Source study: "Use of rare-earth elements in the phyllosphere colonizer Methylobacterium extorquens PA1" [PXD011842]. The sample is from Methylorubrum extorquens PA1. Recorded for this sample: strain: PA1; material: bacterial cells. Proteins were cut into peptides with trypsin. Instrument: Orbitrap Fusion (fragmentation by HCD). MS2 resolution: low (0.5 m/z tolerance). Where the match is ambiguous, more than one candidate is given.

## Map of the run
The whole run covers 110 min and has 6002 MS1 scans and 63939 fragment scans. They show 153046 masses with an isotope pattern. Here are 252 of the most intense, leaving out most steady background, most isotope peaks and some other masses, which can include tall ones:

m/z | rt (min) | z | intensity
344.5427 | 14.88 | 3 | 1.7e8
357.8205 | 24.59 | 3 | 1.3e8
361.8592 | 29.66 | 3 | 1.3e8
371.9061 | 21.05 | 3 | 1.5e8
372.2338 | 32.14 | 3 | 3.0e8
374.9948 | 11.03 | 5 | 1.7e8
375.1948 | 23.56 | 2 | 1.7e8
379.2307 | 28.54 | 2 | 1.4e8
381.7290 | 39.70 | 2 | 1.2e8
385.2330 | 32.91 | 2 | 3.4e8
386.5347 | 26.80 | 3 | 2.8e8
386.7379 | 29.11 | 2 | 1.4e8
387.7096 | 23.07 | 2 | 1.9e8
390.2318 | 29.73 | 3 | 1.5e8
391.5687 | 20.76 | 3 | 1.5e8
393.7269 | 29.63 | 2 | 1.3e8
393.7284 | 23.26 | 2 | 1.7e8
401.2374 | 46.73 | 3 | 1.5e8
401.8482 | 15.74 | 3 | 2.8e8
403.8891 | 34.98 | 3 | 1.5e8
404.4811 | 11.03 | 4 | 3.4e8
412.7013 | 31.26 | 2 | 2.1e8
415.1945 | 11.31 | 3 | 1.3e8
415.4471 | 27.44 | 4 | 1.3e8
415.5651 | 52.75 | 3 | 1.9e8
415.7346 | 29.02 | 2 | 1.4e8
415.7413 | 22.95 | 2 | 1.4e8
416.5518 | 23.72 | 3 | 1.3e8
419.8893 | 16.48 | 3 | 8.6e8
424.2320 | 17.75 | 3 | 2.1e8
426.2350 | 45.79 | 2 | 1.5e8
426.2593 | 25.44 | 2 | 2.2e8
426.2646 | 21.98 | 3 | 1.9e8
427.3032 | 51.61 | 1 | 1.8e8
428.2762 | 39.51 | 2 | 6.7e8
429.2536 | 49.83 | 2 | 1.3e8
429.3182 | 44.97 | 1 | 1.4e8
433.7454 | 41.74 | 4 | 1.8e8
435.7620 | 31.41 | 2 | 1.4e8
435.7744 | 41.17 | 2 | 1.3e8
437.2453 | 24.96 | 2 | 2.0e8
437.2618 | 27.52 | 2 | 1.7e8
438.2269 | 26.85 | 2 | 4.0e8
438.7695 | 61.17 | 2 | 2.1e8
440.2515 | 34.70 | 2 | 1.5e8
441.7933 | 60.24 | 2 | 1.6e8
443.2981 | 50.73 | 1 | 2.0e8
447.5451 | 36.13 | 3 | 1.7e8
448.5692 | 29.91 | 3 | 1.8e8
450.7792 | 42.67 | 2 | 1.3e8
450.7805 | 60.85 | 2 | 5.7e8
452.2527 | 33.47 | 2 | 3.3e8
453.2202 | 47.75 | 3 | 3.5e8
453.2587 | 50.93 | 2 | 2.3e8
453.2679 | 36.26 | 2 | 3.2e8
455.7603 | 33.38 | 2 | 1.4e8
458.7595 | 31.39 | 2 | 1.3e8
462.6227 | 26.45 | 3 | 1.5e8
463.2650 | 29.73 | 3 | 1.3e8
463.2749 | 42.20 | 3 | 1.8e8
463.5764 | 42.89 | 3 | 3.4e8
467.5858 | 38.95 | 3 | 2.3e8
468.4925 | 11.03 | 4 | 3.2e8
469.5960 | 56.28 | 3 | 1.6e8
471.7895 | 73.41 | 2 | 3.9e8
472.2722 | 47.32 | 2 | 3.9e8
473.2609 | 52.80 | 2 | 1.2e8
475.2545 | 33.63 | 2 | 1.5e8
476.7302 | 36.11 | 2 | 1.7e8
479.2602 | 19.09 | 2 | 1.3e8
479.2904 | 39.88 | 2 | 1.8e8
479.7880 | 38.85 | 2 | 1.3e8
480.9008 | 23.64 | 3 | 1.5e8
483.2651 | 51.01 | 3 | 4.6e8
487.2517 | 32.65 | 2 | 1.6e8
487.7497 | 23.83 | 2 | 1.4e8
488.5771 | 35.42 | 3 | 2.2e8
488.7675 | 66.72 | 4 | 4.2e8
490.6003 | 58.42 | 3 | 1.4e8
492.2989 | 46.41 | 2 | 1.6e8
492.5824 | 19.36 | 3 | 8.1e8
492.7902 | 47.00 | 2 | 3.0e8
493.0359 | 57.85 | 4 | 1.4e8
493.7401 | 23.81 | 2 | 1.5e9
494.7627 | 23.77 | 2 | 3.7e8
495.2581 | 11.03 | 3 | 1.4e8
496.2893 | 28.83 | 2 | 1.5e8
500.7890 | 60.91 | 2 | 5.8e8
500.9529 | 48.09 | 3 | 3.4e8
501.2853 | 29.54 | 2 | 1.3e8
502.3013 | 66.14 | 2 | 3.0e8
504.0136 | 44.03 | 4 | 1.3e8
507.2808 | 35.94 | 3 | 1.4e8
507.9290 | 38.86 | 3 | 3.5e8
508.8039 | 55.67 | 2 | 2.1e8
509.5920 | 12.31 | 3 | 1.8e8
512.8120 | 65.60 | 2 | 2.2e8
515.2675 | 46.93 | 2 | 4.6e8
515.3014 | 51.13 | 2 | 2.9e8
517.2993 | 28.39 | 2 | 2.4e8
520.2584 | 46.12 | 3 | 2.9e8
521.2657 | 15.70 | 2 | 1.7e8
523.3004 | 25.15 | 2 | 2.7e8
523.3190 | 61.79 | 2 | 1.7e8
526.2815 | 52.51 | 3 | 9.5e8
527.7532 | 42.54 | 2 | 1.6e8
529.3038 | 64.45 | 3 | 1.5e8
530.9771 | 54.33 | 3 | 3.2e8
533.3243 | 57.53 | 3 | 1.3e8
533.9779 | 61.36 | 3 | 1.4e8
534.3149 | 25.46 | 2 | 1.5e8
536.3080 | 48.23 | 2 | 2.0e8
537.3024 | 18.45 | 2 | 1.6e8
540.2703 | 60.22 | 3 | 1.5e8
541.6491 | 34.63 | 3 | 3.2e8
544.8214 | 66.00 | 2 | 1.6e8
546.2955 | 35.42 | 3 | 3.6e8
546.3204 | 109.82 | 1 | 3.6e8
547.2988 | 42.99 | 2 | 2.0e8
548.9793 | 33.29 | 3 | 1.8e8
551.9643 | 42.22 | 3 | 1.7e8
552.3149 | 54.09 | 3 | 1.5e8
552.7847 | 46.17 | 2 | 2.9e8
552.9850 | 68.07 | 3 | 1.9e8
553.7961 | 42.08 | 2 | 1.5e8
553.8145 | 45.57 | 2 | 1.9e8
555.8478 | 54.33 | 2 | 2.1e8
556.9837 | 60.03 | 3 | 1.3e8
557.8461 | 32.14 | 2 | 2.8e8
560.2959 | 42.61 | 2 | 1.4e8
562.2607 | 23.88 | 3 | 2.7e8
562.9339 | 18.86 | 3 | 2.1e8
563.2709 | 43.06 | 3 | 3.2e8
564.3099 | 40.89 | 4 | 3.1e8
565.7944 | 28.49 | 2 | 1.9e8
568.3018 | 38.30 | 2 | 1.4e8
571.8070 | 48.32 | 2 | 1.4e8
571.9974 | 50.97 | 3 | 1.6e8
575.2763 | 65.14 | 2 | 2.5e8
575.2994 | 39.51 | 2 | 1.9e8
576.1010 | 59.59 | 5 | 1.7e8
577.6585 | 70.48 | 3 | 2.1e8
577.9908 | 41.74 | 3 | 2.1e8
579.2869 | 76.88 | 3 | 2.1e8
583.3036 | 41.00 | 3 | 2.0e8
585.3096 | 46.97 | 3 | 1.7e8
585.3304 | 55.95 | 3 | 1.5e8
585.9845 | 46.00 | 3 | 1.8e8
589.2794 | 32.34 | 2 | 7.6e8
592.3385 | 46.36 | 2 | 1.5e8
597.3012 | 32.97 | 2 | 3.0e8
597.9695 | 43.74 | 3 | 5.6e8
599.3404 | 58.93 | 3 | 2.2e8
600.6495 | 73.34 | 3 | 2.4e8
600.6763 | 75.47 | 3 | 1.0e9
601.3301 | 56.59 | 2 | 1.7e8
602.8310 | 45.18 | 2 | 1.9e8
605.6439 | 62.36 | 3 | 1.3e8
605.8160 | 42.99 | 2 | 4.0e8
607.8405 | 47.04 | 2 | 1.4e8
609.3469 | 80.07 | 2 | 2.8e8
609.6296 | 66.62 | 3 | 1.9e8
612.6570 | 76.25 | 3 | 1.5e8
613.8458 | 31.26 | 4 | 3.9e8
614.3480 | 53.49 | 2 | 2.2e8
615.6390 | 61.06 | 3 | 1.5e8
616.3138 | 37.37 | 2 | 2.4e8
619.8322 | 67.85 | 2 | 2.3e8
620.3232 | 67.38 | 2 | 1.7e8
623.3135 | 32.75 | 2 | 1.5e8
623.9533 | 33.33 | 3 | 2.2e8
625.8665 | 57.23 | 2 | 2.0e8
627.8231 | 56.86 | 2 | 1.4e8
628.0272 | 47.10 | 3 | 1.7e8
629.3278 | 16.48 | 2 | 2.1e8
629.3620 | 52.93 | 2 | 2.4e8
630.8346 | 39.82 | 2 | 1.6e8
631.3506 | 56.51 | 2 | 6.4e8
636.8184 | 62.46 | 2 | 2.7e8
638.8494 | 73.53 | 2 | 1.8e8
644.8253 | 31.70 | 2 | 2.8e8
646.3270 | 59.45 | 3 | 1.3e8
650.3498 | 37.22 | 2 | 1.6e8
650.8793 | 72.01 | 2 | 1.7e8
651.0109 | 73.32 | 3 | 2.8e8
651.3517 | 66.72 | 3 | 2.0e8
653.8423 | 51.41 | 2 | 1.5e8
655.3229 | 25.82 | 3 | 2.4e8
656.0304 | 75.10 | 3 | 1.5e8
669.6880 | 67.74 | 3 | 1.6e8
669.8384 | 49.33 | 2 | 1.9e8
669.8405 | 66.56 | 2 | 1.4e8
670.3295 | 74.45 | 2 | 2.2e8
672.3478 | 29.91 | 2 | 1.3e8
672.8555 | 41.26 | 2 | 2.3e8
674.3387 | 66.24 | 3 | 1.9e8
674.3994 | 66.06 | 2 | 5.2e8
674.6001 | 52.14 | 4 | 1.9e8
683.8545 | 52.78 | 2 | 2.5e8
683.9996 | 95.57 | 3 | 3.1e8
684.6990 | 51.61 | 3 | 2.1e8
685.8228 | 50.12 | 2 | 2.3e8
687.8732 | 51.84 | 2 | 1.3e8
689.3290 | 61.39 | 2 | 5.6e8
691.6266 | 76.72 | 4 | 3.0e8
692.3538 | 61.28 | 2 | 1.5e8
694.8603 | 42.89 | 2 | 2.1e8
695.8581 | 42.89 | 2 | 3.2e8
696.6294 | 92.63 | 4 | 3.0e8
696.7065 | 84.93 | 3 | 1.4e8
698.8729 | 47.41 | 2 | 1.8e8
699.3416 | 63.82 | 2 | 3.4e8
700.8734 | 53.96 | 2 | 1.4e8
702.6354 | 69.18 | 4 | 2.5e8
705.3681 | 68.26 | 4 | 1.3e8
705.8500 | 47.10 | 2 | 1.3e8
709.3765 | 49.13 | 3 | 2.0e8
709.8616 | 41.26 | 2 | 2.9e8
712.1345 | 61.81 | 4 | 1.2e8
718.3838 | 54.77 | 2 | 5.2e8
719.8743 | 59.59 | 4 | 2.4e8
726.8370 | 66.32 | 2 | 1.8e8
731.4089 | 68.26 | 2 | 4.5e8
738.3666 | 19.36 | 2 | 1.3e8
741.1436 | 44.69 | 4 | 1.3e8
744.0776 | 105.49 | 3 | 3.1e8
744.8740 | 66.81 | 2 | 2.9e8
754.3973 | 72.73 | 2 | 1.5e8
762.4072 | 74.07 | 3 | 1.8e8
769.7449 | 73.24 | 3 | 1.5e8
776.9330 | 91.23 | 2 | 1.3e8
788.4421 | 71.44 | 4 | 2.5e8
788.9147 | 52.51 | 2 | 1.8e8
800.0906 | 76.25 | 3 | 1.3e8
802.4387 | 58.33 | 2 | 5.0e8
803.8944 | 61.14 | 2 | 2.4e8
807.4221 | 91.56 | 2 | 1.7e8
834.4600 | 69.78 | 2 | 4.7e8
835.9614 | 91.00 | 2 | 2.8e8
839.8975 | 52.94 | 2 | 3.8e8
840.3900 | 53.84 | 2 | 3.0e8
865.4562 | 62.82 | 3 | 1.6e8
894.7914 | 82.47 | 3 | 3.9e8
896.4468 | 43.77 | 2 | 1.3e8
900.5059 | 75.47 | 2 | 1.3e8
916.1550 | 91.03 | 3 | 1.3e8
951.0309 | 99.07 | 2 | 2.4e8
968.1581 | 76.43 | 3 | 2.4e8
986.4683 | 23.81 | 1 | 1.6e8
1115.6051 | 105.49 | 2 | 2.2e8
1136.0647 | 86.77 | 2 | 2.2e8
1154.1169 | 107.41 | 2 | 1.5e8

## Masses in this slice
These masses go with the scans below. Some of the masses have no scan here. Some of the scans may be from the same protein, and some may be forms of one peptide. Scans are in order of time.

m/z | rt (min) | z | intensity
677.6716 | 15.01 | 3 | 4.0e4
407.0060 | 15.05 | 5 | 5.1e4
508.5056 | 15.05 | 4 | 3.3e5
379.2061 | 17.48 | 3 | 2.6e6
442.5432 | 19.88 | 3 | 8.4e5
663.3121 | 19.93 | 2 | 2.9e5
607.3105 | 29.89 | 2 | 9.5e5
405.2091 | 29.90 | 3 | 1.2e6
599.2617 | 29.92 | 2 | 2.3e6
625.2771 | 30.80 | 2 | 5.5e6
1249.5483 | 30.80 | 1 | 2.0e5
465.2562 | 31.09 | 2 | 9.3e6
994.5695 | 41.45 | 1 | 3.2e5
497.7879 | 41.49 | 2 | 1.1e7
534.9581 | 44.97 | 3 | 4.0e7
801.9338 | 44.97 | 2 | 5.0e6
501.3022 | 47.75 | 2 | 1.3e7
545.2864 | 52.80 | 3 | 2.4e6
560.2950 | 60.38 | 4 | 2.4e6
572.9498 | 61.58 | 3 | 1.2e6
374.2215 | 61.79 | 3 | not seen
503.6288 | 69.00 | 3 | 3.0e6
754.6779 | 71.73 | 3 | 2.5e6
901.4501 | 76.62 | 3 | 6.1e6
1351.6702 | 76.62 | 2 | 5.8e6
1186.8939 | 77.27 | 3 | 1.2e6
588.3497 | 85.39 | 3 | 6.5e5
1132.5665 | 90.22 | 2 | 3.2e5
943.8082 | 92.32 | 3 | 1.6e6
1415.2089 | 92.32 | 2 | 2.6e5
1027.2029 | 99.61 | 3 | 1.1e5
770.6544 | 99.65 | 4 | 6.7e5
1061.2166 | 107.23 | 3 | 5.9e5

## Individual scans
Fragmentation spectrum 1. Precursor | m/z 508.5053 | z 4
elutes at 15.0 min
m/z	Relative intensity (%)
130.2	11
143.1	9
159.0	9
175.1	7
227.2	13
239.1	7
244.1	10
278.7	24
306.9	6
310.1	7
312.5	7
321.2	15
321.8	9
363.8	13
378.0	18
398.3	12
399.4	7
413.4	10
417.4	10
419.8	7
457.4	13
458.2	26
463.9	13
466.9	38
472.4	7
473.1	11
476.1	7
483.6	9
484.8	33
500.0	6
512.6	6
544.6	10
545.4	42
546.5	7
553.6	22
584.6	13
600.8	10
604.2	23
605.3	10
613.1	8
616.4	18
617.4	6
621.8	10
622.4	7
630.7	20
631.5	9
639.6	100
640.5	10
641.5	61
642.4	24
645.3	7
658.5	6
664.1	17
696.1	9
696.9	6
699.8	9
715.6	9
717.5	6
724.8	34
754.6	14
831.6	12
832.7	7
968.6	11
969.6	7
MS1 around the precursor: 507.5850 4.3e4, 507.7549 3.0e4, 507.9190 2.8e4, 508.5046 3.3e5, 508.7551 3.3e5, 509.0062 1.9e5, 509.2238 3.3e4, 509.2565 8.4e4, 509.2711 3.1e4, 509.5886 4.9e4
Peak identities: 159.0 = immonium W | 175.1 = y1 | 227.2 = b2-NH3 | 244.1 = b2 | 378.0 = b7++ | 398.3 = b4 | 413.4 = b8++ | 417.4 = y3 | 463.9 = b9++ | 483.6 = y13+++ | 484.8 = y8++ | 544.6 = y9-H2O++ | 545.4 = y4 | 546.5 = y4 isotope | 553.6 = y9++ | 584.6 = b5 | 600.8 = b11++ | 604.2 = y10++ | 616.4 = y5 | 617.4 = y5 isotope | 639.6 = y11++ | 641.5 = b6 | 642.4 = b6 isotope | 696.1 = y12++ | 717.5 = y6 | 724.8 = y13++ | 754.6 = b7 | 831.6 = y7 | 832.7 = y7 isotope | 968.6 = y8 | 969.6 = y8 isotope
Top candidate: SRPGWGIATHHNTAQNQR [almost certain, 99%]
From: MaoC family dehydratase (KEC54_14100, A0AAX3W8X7, Methylorubrum extorquens)

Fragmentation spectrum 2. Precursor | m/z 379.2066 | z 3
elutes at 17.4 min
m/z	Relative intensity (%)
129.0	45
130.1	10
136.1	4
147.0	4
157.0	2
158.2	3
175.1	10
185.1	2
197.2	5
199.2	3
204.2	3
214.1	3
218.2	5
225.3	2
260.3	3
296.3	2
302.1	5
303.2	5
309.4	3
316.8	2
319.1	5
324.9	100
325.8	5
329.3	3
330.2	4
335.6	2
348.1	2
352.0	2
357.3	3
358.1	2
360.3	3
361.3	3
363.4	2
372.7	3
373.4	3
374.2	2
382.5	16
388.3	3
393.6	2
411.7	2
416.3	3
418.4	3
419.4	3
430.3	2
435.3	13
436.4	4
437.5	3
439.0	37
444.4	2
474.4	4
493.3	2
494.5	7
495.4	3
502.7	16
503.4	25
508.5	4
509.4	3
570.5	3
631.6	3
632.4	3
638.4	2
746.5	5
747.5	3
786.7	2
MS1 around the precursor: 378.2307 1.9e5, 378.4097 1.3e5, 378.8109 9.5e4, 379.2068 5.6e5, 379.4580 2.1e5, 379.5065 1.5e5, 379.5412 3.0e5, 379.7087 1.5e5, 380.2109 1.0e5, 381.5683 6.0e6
Peak identities: 136.1 = immonium Y | 175.1 = y1 | 260.3 = b2 | 324.9 = y5++ | 382.5 = y6++ | 435.3 = y3 | 436.4 = y3 isotope | 439.0 = y7++ | 502.7 = y8++
Top candidate: MKIDGRPYR [highly likely, 95%]
From: Methylthioribose-1-phosphate isomerase (mtnA, B7KZ66, Methylorubrum extorquens)

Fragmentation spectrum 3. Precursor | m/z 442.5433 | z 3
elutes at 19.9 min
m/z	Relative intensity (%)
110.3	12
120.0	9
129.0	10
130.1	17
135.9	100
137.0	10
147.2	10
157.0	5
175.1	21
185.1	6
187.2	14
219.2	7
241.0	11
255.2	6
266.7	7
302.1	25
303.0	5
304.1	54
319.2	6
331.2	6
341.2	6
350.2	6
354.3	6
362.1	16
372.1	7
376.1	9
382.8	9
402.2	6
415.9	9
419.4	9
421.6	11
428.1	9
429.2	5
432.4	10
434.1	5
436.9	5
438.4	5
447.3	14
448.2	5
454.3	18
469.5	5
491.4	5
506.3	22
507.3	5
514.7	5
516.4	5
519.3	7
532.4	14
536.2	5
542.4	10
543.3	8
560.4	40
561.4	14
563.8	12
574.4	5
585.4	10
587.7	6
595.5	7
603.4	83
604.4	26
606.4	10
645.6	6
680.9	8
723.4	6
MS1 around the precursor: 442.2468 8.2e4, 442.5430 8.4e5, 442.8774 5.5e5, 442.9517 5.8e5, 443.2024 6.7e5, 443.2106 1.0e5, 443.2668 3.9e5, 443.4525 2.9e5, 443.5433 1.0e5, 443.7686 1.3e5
Peak identities: 175.1 = y1 | 304.1 = y2 | 362.1 = b6++ | 419.4 = y3 | 447.3 = b4 | 448.2 = b4 isotope | 454.3 = b8++ | 506.3 = y4 | 507.3 = y4 isotope | 542.4 = b5-H2O | 560.4 = b5 | 561.4 = b5 isotope | 603.4 = y5 | 604.4 = y5 isotope | 723.4 = b6
Top candidate: KTGC[Carbamidomethyl]LYPSDER [almost certain, 99%]
From: Glutathione S-transferase (BK022_21855, A0A1S1P1X4, Methylorubrum extorquens)

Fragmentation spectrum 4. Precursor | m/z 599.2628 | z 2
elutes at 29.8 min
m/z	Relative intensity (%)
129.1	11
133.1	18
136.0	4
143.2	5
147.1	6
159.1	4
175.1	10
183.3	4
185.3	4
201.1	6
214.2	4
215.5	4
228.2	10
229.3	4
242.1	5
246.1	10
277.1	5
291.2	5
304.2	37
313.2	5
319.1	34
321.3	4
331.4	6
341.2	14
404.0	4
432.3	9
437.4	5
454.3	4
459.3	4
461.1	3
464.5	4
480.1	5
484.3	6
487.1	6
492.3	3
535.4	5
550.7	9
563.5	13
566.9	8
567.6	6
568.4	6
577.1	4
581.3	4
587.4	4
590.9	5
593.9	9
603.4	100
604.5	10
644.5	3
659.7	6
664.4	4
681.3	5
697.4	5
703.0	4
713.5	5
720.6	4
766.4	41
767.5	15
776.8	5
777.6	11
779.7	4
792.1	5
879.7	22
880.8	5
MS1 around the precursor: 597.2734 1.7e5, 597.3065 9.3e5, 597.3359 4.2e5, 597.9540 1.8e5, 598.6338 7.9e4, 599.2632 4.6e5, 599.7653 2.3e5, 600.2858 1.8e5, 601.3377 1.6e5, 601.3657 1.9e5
Compared with scan 3, this peptide measures about 128.10 Da lighter. Recurring here: that scan's y1, y2 and y5. Shifted by that mass: that scan's b4 to 319.1 (b3 here), b5 to 432.3 (b4 here).
Peak identities: 159.1 = b2 | 175.1 = y1 | 291.2 = a3 | 304.2 = y2 | 319.1 = b3 | 432.3 = b4 | 603.4 = y5 | 604.5 = y5 isotope | 766.4 = y6 | 767.5 = y6 isotope | 879.7 = y7 | 880.8 = y7 isotope
Top candidate: TGC[Carbamidomethyl]LYPSDER [almost certain, 99%]
From: Glutathione S-transferase (BK022_21855, A0A1S1P1X4, Methylorubrum extorquens)

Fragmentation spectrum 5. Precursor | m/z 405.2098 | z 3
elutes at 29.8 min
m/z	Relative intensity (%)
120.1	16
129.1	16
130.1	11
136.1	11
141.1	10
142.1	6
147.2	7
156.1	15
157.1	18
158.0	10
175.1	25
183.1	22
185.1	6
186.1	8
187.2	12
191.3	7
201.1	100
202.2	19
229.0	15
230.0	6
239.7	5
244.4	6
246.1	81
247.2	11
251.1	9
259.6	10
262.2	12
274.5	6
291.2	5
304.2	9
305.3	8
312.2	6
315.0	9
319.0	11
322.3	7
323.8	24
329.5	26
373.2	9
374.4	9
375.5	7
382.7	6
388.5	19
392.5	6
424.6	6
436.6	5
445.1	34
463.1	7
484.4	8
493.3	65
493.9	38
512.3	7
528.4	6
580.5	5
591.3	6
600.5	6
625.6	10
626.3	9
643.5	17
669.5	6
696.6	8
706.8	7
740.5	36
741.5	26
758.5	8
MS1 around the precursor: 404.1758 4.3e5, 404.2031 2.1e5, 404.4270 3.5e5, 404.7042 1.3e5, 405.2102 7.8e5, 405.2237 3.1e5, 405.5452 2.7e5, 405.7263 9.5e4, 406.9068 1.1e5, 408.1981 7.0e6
Peak identities: 157.1 = y1-H2O | 175.1 = y1 | 201.1 = a2 | 229.0 = b2 | 246.1 = y2 | 323.8 = y5++ | 388.5 = y6++ | 445.1 = y7++ | 493.3 = y8++
Top candidate: DIPIEERDAR [highly likely, 90%]
From: Methylthioribose-1-phosphate isomerase (mtnA, B7KZ66, Methylorubrum extorquens)

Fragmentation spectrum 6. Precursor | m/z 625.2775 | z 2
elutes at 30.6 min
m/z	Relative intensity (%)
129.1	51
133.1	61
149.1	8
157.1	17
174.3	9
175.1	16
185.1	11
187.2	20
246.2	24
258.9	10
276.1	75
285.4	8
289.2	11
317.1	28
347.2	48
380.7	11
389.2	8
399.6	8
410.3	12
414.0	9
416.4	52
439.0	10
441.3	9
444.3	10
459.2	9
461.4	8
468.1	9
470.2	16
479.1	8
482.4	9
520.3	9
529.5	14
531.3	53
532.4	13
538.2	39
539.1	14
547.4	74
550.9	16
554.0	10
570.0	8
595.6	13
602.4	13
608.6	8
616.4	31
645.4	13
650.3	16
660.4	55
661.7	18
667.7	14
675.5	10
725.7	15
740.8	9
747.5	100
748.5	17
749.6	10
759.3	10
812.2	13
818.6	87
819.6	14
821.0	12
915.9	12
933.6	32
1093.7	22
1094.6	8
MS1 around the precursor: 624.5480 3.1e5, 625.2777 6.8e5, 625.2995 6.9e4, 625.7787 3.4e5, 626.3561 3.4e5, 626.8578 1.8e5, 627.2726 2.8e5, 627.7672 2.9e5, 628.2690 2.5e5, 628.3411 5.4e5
Peak identities: 129.1 = a2 | 157.1 = b2 | 175.1 = y1 | 246.2 = y2 | 289.2 = a3 | 317.1 = b3 | 416.4 = y4 | 531.3 = y5 | 532.4 = y5 isotope | 547.4 = y10++ | 616.4 = p-H2O++ | 660.4 = y6 | 747.5 = y7 | 748.5 = y7 isotope | 818.6 = y8 | 819.6 = y8 isotope | 933.6 = y9 | 1093.7 = y10 | 1094.6 = y10 isotope
Top candidate: GVC[Carbamidomethyl]DASEDGLAR [almost certain, 99%]
From: a variant or close relative of Methylthioribose-1-phosphate isomerase (mtnA, B7KZ66, Methylorubrum extorquens)

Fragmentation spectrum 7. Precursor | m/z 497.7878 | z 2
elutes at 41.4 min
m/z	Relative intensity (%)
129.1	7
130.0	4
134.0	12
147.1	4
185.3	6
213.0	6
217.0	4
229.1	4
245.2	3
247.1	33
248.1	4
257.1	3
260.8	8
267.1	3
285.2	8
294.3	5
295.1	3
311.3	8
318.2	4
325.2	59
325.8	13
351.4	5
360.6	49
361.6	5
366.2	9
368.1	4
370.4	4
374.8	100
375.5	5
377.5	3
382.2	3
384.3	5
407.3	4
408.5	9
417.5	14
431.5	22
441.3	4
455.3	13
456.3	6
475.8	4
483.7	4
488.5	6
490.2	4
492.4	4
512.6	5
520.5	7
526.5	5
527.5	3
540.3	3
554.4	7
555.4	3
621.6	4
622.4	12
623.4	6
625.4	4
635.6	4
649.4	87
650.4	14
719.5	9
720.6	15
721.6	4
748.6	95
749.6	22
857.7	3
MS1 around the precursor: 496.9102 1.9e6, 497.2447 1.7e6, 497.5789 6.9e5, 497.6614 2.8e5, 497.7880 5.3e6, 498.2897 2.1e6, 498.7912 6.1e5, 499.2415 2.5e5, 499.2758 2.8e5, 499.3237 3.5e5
Peak identities: 134.0 = y1 | 247.1 = y2 | 260.8 = b4++ | 294.3 = b2 | 325.2 = b5++ | 374.8 = b6++ | 407.3 = b3 | 431.5 = b7++ | 520.5 = b4 | 649.4 = b5 | 650.4 = b5 isotope | 720.6 = a6 | 748.6 = b6 | 749.6 = b6 isotope
Top candidate: HRIIEVLD [almost certain, 99%]
From: DUF1236 domain-containing protein (BK022_06895, A0A1S1P7H2, Methylorubrum extorquens)

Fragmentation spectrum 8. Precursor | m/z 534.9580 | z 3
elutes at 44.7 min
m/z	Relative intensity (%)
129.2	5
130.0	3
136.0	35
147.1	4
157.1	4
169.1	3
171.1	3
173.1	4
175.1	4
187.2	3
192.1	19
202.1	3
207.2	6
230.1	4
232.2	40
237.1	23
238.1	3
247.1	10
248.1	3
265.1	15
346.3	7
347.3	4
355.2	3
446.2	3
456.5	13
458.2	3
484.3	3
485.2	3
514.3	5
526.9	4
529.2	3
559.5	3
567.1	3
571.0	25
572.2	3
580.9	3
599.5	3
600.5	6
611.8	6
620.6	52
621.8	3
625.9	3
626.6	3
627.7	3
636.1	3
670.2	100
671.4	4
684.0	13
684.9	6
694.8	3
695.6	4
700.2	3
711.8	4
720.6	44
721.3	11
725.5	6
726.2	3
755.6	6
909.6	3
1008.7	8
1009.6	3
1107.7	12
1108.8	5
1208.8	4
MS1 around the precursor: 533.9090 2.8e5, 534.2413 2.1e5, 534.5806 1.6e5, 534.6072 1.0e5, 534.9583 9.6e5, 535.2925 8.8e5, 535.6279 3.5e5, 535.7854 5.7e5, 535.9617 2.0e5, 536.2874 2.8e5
Peak identities: 136.0 = immonium Y | 157.1 = y1-H2O | 175.1 = y1 | 232.2 = y2 | 237.1 = a2 | 247.1 = b2-H2O | 265.1 = b2 | 446.2 = y4 | 456.5 = y8++ | 571.0 = y10++ | 620.6 = y11++ | 670.2 = y12++ | 720.6 = y13++ | 755.6 = y7 | 1008.7 = y9-H2O | 1009.6 = y9-H2O isotope
Top candidate: YTVVNDRPVLVDGR [almost certain, 99%]
From: DUF1236 domain-containing protein (BK022_06895, A0A1S1P7H2, Methylorubrum extorquens)

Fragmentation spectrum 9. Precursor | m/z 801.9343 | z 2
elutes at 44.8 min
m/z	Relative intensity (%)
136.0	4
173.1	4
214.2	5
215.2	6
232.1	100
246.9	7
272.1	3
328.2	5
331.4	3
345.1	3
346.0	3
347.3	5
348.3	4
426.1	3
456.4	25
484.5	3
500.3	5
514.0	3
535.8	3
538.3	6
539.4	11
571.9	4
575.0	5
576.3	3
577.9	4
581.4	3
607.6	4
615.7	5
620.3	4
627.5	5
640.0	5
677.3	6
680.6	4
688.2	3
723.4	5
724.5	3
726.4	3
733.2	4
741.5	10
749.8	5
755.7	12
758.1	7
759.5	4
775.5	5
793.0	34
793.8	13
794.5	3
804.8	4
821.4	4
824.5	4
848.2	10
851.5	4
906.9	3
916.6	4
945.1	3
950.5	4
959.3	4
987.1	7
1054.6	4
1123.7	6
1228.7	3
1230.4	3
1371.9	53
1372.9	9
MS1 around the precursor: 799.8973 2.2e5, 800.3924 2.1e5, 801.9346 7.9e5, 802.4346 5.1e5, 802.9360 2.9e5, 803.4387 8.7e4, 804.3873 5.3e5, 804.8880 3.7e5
The same neutral mass as scan 8, at another charge and at about the same time. The peaks in common include that scan's y2, y7 and y8++.
Peak identities: 214.2 = y2-H2O | 215.2 = y2-NH3 | 232.1 = y2 | 347.3 = y3 | 456.4 = y8++ | 755.7 = y7 | 793.0 = p-H2O++ | 848.2 = b7 | 1123.7 = y10-NH3 | 1228.7 = a11 | 1371.9 = b12 | 1372.9 = b12 isotope
Top candidate: YTVVNDRPVLVDGR [almost certain, 99%]
From: DUF1236 domain-containing protein (BK022_06895, A0A1S1P7H2, Methylorubrum extorquens)

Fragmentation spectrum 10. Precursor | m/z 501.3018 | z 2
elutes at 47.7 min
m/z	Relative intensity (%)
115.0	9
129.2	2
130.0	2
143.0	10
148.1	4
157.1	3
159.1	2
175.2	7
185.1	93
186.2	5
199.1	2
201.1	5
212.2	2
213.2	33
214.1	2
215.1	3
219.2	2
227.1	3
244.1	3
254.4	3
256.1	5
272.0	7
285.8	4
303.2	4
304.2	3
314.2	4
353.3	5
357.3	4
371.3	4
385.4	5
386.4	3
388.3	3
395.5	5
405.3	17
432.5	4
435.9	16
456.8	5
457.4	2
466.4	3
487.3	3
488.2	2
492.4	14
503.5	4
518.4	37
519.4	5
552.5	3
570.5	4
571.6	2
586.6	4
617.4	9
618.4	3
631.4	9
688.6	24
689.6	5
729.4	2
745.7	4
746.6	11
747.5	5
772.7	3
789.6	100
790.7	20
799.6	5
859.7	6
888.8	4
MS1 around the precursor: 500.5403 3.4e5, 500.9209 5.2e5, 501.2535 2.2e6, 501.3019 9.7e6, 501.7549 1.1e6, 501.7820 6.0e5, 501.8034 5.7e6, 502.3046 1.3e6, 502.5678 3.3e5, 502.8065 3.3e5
Peak identities: 157.1 = y1-H2O | 175.2 = y1 | 185.1 = a2 | 213.2 = b2 | 304.2 = y2 | 314.2 = b3 | 353.3 = b4-H2O | 371.3 = b4 | 388.3 = y3-NH3 | 405.3 = y3 | 435.9 = y8-H2O++ | 466.4 = b5-H2O | 492.4 = p-H2O++ | 518.4 = y4 | 519.4 = y4 isotope | 631.4 = y5 | 688.6 = y6 | 689.6 = y6 isotope | 789.6 = y7 | 790.7 = y7 isotope
Top candidate: LVTGIITER [almost certain, 99%]
From: Methylthioribose-1-phosphate isomerase (mtnA, B7KZ66, Methylorubrum extorquens)

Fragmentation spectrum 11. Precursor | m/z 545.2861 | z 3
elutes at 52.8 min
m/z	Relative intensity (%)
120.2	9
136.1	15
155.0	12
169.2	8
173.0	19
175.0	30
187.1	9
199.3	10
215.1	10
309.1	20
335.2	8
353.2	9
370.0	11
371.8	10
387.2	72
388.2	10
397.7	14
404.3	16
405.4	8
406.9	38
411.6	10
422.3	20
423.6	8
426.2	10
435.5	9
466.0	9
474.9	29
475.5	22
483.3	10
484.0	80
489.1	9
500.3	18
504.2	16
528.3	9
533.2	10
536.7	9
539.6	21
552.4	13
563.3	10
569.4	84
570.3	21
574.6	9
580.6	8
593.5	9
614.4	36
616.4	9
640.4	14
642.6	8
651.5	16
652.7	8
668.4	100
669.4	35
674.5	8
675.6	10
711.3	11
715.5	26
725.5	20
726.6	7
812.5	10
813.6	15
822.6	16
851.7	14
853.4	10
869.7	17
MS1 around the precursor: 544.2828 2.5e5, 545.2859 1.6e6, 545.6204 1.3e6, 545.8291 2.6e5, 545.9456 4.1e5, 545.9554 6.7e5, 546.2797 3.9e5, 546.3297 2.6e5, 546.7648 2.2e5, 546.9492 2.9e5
Peak identities: none
Top candidate: unassigned

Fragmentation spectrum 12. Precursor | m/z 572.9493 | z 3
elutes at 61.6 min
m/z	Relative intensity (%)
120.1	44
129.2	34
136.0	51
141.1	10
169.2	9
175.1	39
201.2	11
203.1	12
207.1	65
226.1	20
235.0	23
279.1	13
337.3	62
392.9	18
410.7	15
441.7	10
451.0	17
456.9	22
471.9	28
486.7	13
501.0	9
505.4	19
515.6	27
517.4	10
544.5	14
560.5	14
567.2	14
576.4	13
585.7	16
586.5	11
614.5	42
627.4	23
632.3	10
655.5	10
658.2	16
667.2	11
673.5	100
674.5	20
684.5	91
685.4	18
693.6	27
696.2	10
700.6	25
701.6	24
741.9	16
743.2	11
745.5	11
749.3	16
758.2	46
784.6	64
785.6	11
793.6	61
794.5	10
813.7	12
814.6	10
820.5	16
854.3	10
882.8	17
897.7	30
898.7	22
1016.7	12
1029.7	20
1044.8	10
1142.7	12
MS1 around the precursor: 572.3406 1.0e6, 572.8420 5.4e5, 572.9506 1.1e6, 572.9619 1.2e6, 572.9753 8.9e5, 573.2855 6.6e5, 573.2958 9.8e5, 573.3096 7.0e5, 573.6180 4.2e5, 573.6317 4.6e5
Peak identities: 120.1 = immonium F | 136.0 = immonium Y | 175.1 = y1 | 207.1 = a2 | 235.0 = b2 | 441.7 = y8++ | 456.9 = y12+++ | 486.7 = b8++ | 515.6 = y9++ | 517.4 = y5 | 567.2 = p-H2O+++ | 632.3 = y6 | 684.5 = y12++ | 741.9 = y13++ | 745.5 = y7 | 1142.7 = y10
Top candidate: AYDPQIFHLDAEAAR [almost certain, 98%]
From: MaoC family dehydratase (KEC54_14100, A0AAX3W8X7, Methylorubrum extorquens)

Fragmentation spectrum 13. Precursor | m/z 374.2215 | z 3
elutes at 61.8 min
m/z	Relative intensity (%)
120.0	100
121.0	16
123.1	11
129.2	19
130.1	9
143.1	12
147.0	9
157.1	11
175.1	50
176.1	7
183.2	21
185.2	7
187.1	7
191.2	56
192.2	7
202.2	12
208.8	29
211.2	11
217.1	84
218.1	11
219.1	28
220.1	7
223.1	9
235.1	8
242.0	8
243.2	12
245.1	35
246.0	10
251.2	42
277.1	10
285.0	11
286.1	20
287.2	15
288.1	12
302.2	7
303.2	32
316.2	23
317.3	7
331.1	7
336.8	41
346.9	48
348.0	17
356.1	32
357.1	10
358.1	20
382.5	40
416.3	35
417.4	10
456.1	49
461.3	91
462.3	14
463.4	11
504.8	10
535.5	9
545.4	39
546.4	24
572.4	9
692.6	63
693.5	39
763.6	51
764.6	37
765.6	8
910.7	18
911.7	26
Peak identities: 120.0 = immonium F | 157.1 = y1-H2O | 175.1 = y1 | 183.2 = a2 | 208.8 = y3++ | 211.2 = b2 | 303.2 = y2 | 336.8 = y8+++ | 346.9 = y5++ | 358.1 = b3 | 382.5 = y6++ | 416.3 = y3 | 417.4 = y3 isotope | 456.1 = y7++ | 545.4 = y4 | 692.6 = y5 | 763.6 = y6 | 910.7 = y7
Top candidate: LPFAFELKR [almost certain, 99%]
From: Methylthioribose-1-phosphate isomerase (mtnA, B7KZ66, Methylorubrum extorquens)

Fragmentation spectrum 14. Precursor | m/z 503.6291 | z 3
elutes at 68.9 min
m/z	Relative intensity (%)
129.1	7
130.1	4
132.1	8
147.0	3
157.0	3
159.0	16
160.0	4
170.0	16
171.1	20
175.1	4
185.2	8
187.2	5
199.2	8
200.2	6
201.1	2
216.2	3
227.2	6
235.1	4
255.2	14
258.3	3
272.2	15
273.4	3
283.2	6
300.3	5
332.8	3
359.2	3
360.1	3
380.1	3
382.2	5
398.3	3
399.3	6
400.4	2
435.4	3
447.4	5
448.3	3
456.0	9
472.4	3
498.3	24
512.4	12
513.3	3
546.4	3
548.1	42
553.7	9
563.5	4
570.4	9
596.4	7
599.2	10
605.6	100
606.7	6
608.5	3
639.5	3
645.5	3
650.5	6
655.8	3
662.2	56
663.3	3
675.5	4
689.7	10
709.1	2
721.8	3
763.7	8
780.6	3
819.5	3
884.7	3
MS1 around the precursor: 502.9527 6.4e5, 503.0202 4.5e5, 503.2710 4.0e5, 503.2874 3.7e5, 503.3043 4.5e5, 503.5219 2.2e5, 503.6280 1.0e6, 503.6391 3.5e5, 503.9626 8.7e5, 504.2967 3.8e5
Peak identities: 159.0 = immonium W | 175.1 = y1 | 272.2 = a2 | 399.3 = y7++ | 456.0 = y8++ | 512.4 = y9++ | 548.1 = y10++ | 570.4 = y5 | 599.2 = b5 | 605.6 = y11++ | 662.2 = y12++
Top candidate: WLDALLARPAVQR [almost certain, 98%]
From: Glutathione S-transferase (BK022_21855, A0A1S1P1X4, Methylorubrum extorquens)

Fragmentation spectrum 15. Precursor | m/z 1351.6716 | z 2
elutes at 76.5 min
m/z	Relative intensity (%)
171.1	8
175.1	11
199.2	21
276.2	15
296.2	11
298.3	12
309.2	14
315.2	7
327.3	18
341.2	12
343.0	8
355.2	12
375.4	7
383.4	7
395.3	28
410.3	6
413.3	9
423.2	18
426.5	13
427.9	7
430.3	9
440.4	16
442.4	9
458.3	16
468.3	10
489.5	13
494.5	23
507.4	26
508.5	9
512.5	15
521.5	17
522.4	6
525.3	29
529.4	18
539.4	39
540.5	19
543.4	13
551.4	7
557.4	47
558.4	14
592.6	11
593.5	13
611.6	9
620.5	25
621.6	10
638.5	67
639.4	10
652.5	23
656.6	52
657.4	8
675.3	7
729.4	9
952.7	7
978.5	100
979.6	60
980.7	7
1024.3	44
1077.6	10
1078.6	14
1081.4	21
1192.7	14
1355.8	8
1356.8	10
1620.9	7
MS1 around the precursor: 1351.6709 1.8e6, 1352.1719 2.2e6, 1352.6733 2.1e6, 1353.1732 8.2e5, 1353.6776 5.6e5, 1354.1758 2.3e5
Peak identities: 171.1 = a2 | 175.1 = y1 | 199.2 = b2 | 276.2 = y2 | 298.3 = b3 | 327.3 = a4 | 355.2 = b4 | 375.4 = y3 | 442.4 = b5 | 489.5 = y4 | 525.3 = b6-H2O | 543.4 = b6 | 638.5 = b7-H2O | 639.4 = b7-H2O isotope | 652.5 = y5 | 656.6 = b7 | 657.4 = b7 isotope | 978.5 = y8 | 979.6 = y8 isotope | 1024.3 = y18++ | 1077.6 = y9 | 1192.7 = y10 | 1355.8 = y11
Top candidate: VVVGSTLPSSGVTYYDVPNDYNVTR [almost certain, 99%]
From: DUF1236 domain-containing protein (BK022_06895, A0A1S1P7H2, Methylorubrum extorquens)

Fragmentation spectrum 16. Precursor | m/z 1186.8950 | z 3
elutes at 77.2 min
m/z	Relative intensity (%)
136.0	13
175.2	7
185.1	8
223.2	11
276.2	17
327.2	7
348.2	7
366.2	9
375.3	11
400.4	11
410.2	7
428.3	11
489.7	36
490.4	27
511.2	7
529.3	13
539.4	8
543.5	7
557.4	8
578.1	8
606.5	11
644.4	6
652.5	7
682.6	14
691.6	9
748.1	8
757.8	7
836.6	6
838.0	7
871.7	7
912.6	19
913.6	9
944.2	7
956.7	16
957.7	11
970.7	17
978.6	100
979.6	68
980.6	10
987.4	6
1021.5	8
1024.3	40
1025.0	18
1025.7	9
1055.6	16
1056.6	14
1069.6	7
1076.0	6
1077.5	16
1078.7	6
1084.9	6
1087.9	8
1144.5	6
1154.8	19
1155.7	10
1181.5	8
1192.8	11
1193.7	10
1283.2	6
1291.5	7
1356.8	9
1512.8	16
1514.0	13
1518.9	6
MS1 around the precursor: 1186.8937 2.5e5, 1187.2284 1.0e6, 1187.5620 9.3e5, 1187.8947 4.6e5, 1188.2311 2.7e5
Relative to scan 15, the neutral mass is about 856.33 Da heavier. The peaks in common include that scan's y1, y2, y3, y5, y8, y9, y10 and y18++. Shifted by that mass: scan 15's b2 to 1055.6 (b9 here), b3 to 1154.8 (b10 here), b7 to 1512.8 (b14 here).
Peak identities: 136.0 = immonium Y | 175.2 = y1 | 223.2 = a2 | 276.2 = y2 | 348.2 = b3-H2O | 366.2 = b3 | 375.3 = y3 | 489.7 = y4 or y8++ | 511.2 = b4-H2O | 529.3 = b4 | 539.4 = y9++ | 578.1 = b10++ | 606.5 = b11++ | 644.4 = b5 | 652.5 = y5 | 956.7 = b8 | 957.7 = b8 isotope | 970.7 = b19++ | 978.6 = y8 | 979.6 = y8 isotope | 1024.3 = y18++ | 1055.6 = b9 | 1056.6 = b9 isotope | 1077.5 = y9 | 1078.7 = y9 isotope | 1154.8 = b10 | 1155.7 = b10 isotope | 1192.8 = y10 | 1291.5 = b24++ | 1512.8 = b14 | 1514.0 = b14 isotope | 1518.9 = y12
Top candidate: SYDYDGRVVVGSTLPSSGVTYYDVPNDYNVTR [almost certain, 99%]
From: DUF1236 domain-containing protein (BK022_06895, A0A1S1P7H2, Methylorubrum extorquens)

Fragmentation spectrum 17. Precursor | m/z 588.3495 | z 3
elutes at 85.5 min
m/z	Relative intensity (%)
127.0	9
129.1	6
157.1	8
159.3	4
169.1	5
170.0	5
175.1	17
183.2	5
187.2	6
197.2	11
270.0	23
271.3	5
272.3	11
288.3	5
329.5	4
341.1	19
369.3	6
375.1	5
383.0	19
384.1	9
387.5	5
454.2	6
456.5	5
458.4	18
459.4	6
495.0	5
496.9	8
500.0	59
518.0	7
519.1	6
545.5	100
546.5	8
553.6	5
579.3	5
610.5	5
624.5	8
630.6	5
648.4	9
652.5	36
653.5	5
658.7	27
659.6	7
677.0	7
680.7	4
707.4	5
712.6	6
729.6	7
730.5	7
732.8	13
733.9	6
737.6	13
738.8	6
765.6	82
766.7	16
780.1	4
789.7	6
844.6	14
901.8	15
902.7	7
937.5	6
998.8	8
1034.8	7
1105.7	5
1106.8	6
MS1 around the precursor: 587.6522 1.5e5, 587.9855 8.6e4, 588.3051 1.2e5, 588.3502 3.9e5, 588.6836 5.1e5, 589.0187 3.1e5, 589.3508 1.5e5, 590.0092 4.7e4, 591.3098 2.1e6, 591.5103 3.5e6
Peak identities: 175.1 = y1 | 272.3 = a2 | 288.3 = y2 | 369.3 = y3-H2O | 387.5 = y3 | 456.5 = b3 | 458.4 = y4 | 459.4 = y4 isotope | 500.0 = y10++ | 518.0 = b9++ | 545.5 = y5 | 546.5 = y5 isotope | 652.5 = b5 | 658.7 = y6 | 659.6 = y6 isotope | 712.6 = y7-NH3 | 729.6 = y7 | 732.8 = y14++ | 737.6 = a6 | 765.6 = b6 | 766.7 = b6 isotope | 844.6 = y8 | 901.8 = y9 | 902.7 = y9 isotope | 998.8 = y10 | 1034.8 = b9 | 1105.7 = b10
Top candidate: WLRPVLPGDALSAVIR [almost certain, 99%]
From: a variant or close relative of MaoC family dehydratase (KEC54_14100, A0AAX3W8X7, Methylorubrum extorquens)

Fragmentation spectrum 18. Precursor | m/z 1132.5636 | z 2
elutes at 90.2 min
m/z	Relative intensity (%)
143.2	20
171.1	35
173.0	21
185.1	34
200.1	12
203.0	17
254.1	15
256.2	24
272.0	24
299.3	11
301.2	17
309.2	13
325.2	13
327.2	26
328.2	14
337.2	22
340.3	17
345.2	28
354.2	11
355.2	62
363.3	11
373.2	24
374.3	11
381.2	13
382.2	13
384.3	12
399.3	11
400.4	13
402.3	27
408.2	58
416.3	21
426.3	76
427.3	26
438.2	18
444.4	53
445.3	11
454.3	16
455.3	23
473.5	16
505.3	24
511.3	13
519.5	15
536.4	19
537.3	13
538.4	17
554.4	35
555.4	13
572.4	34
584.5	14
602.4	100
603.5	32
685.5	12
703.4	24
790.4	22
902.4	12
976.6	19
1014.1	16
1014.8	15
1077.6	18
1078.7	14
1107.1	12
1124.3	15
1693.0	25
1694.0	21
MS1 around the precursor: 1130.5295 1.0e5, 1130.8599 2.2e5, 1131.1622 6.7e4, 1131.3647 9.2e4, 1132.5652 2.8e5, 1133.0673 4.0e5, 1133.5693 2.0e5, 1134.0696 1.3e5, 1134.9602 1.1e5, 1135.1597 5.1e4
Peak identities: 143.2 = a2 | 171.1 = b2 | 254.1 = b3-H2O | 272.0 = b3 | 345.2 = a4 | 355.2 = b4-H2O | 373.2 = b4 | 416.3 = a5 | 426.3 = b5-H2O | 427.3 = b5-H2O isotope | 444.4 = b5 | 445.3 = b5 isotope | 505.3 = y4 | 554.4 = b6-H2O | 572.4 = b6 | 584.5 = y5-H2O | 602.4 = y5 | 603.5 = y5 isotope | 703.4 = y6 | 790.4 = y7 | 976.6 = y8 | 1077.6 = y9 | 1078.7 = y9 isotope | 1693.0 = y14 | 1694.0 = y14 isotope
Top candidate: AVTTAQPIELYTWSTPN[Deamidated]GWK [more likely than not, 80%]; or something unlisted [less likely, 20%]
From: Glutathione S-transferase (BK022_21855, A0A1S1P1X4, Methylorubrum extorquens), if the peptide is right

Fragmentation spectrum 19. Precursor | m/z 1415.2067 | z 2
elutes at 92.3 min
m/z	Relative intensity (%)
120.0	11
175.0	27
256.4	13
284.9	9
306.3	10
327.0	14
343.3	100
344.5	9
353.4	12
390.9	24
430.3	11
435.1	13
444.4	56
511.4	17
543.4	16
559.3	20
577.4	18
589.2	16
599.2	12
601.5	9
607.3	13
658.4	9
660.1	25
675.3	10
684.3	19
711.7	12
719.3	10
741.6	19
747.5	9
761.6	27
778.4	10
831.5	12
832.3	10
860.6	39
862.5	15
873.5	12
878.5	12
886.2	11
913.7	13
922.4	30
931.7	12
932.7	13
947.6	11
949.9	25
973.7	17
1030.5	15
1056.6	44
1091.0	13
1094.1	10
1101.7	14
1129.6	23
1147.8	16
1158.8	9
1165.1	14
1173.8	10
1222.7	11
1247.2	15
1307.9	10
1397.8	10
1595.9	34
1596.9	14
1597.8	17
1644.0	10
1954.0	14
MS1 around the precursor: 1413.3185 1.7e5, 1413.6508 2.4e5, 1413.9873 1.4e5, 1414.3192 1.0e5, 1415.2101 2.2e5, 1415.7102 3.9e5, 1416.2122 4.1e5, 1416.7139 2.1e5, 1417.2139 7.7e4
Peak identities: 343.3 = y3 | 444.4 = y4 | 543.4 = y5 | 589.2 = b6-H2O | 607.3 = b6 | 658.4 = y6 | 860.6 = b9-H2O | 878.5 = b9 | 931.7 = b10-H2O | 973.7 = y9 | 1129.6 = b12-H2O | 1147.8 = b12 | 1158.8 = y11 | 1595.9 = y16 | 1596.9 = y16 isotope | 1954.0 = b21
Top candidate: TDDGAFATVAVVSPGSPVANPAFDVTPAR [highly likely, 90%]
From: Methylthioribose-1-phosphate isomerase (mtnA, B7KZ66, Methylorubrum extorquens)

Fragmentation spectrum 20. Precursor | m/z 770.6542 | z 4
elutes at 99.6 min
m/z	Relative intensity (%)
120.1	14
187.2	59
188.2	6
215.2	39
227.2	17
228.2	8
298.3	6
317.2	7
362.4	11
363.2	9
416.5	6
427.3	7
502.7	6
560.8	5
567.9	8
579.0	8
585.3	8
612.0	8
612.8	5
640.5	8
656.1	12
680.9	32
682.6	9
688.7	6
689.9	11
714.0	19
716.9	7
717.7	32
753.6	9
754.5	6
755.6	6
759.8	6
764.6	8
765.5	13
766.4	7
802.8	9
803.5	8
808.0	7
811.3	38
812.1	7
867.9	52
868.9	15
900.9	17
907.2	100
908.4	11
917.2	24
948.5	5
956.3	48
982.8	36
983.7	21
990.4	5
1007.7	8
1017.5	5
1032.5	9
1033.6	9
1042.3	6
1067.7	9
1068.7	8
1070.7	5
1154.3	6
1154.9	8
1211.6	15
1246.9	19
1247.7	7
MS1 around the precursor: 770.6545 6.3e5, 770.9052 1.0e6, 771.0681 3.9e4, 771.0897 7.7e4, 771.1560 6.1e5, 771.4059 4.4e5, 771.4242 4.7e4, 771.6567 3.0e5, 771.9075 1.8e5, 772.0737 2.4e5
Peak identities: 120.1 = immonium F | 187.2 = a2 | 215.2 = b2 | 362.4 = b3 | 560.8 = y9++ | 753.6 = y12++ | 803.5 = a8 | 808.0 = y21+++ | 811.3 = y13++ | 867.9 = y14++ | 907.2 = y24+++ | 917.2 = y15++ | 956.3 = y25+++ | 982.8 = y16++ | 1007.7 = y8 | 1017.5 = b10 | 1032.5 = y17++ | 1067.7 = y18++ | 1211.6 = y21++ | 1246.9 = y22++
Top candidate: TIFPEADGDAVMVIDQTRLPFAFELKR [almost certain, 99%]
From: Methylthioribose-1-phosphate isomerase (mtnA, B7KZ66, Methylorubrum extorquens)

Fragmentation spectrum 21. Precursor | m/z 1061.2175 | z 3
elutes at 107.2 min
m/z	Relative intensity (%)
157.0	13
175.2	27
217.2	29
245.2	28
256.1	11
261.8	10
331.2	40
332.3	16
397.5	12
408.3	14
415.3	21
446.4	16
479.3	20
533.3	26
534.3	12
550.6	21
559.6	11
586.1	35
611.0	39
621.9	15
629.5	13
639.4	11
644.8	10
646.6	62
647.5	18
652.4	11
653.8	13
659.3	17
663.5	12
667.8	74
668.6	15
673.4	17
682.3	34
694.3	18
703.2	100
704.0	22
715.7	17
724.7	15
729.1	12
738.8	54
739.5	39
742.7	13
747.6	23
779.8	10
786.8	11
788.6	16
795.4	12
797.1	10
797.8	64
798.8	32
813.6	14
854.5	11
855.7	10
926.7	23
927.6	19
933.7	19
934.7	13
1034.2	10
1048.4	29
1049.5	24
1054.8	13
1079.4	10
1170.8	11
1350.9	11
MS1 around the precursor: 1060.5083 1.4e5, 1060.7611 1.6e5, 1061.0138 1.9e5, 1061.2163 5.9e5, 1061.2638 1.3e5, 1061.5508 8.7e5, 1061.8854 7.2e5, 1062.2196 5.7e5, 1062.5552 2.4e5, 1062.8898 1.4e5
Peak identities: 175.2 = y1 | 256.1 = b3 or y2-H2O | 331.2 = y3 | 446.4 = y4 | 533.3 = y5 | 534.3 = y5 isotope | 586.1 = b11++ | 629.5 = y6-NH3 or a7 | 639.4 = b7-H2O | 646.6 = y6 | 647.5 = y6 isotope | 667.8 = b12++ | 703.2 = b13++ | 738.8 = b14++ | 747.6 = y7 | 795.4 = b15++ or b8-H2O | 797.8 = y14++ | 813.6 = b8 | 926.7 = b9 | 933.7 = y8 | 934.7 = y8 isotope | 1048.4 = y9 | 1049.5 = y9 isotope | 1170.8 = b11
Top candidate: ALAATDNRIPFYAALPFSTIDWTLSDGVR [almost certain, 99%]
From: Methylthioribose-1-phosphate isomerase (mtnA, B7KZ66, Methylorubrum extorquens)

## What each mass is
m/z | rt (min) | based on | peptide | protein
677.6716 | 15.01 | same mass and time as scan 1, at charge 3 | SRPGWGIATHHNTAQNQR | MaoC family dehydratase (A0AAX3W8X7)
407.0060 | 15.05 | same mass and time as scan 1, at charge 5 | SRPGWGIATHHNTAQNQR | MaoC family dehydratase (A0AAX3W8X7)
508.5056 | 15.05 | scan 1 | SRPGWGIATHHNTAQNQR | MaoC family dehydratase (A0AAX3W8X7)
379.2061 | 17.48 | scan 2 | MKIDGRPYR | mtnA
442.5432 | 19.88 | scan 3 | KTGC[Carbamidomethyl]LYPSDER | Glutathione S-transferase (A0A1S1P1X4)
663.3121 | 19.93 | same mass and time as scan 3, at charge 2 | KTGC[Carbamidomethyl]LYPSDER | Glutathione S-transferase (A0A1S1P1X4)
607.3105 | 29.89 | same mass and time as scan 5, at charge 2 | DIPIEERDAR | mtnA
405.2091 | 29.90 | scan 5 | DIPIEERDAR | mtnA
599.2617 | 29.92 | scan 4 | TGC[Carbamidomethyl]LYPSDER | Glutathione S-transferase (A0A1S1P1X4)
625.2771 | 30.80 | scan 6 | GVC[Carbamidomethyl]DASEDGLAR | a variant or close relative of mtnA
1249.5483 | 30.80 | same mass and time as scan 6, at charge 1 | GVC[Carbamidomethyl]DASEDGLAR | a variant or close relative of mtnA
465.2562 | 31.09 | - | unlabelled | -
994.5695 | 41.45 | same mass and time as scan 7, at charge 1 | HRIIEVLD | DUF1236 domain-containing protein (A0A1S1P7H2)
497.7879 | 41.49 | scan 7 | HRIIEVLD | DUF1236 domain-containing protein (A0A1S1P7H2)
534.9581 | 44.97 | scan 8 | YTVVNDRPVLVDGR | DUF1236 domain-containing protein (A0A1S1P7H2)
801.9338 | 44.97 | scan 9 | YTVVNDRPVLVDGR | DUF1236 domain-containing protein (A0A1S1P7H2)
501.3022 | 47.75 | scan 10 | LVTGIITER | mtnA
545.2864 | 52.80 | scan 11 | unlabelled | -
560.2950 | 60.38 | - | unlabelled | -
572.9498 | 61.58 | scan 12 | AYDPQIFHLDAEAAR | MaoC family dehydratase (A0AAX3W8X7)
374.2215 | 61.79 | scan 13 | LPFAFELKR | mtnA
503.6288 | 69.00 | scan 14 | WLDALLARPAVQR | Glutathione S-transferase (A0A1S1P1X4)
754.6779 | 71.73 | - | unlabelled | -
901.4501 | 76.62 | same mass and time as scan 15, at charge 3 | VVVGSTLPSSGVTYYDVPNDYNVTR | DUF1236 domain-containing protein (A0A1S1P7H2)
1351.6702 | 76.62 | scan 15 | VVVGSTLPSSGVTYYDVPNDYNVTR | DUF1236 domain-containing protein (A0A1S1P7H2)
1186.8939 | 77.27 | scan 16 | SYDYDGRVVVGSTLPSSGVTYYDVPNDYNVTR | DUF1236 domain-containing protein (A0A1S1P7H2)
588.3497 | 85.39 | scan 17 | WLRPVLPGDALSAVIR | a variant or close relative of MaoC family dehydratase (A0AAX3W8X7)
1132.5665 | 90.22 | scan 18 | AVTTAQPIELYTWSTPN[Deamidated]GWK (uncertain) | Glutathione S-transferase (A0A1S1P1X4), if the peptide is right
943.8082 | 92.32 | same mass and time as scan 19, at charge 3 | TDDGAFATVAVVSPGSPVANPAFDVTPAR | mtnA
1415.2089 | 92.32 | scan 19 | TDDGAFATVAVVSPGSPVANPAFDVTPAR | mtnA
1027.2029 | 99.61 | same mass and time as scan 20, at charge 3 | TIFPEADGDAVMVIDQTRLPFAFELKR | mtnA
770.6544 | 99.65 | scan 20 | TIFPEADGDAVMVIDQTRLPFAFELKR | mtnA
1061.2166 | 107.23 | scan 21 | ALAATDNRIPFYAALPFSTIDWTLSDGVR | mtnA

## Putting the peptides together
- Scans 1, 12 and 17: 3 peptides of MaoC family dehydratase (KEC54_14100, A0AAX3W8X7, Methylorubrum extorquens) or of its close relatives.
- Scans 2, 5, 6, 10, 13, 19, 20 and 21: 8 peptides of Methylthioribose-1-phosphate isomerase (mtnA, B7KZ66, Methylorubrum extorquens) or of its close relatives.
- Scans 3, 4 and 14: 3 peptides of Glutathione S-transferase (BK022_21855, A0A1S1P1X4, Methylorubrum extorquens). These scans cover residues 88-98 and 194-206 of its 211 residues. Scan 18 may belong here too.
- Scans 7, 8, 9, 15 and 16: 4 peptides of DUF1236 domain-containing protein (BK022_06895, A0A1S1P7H2, Methylorubrum extorquens). These scans cover residues 81-112 and 116-137 of its 137 residues.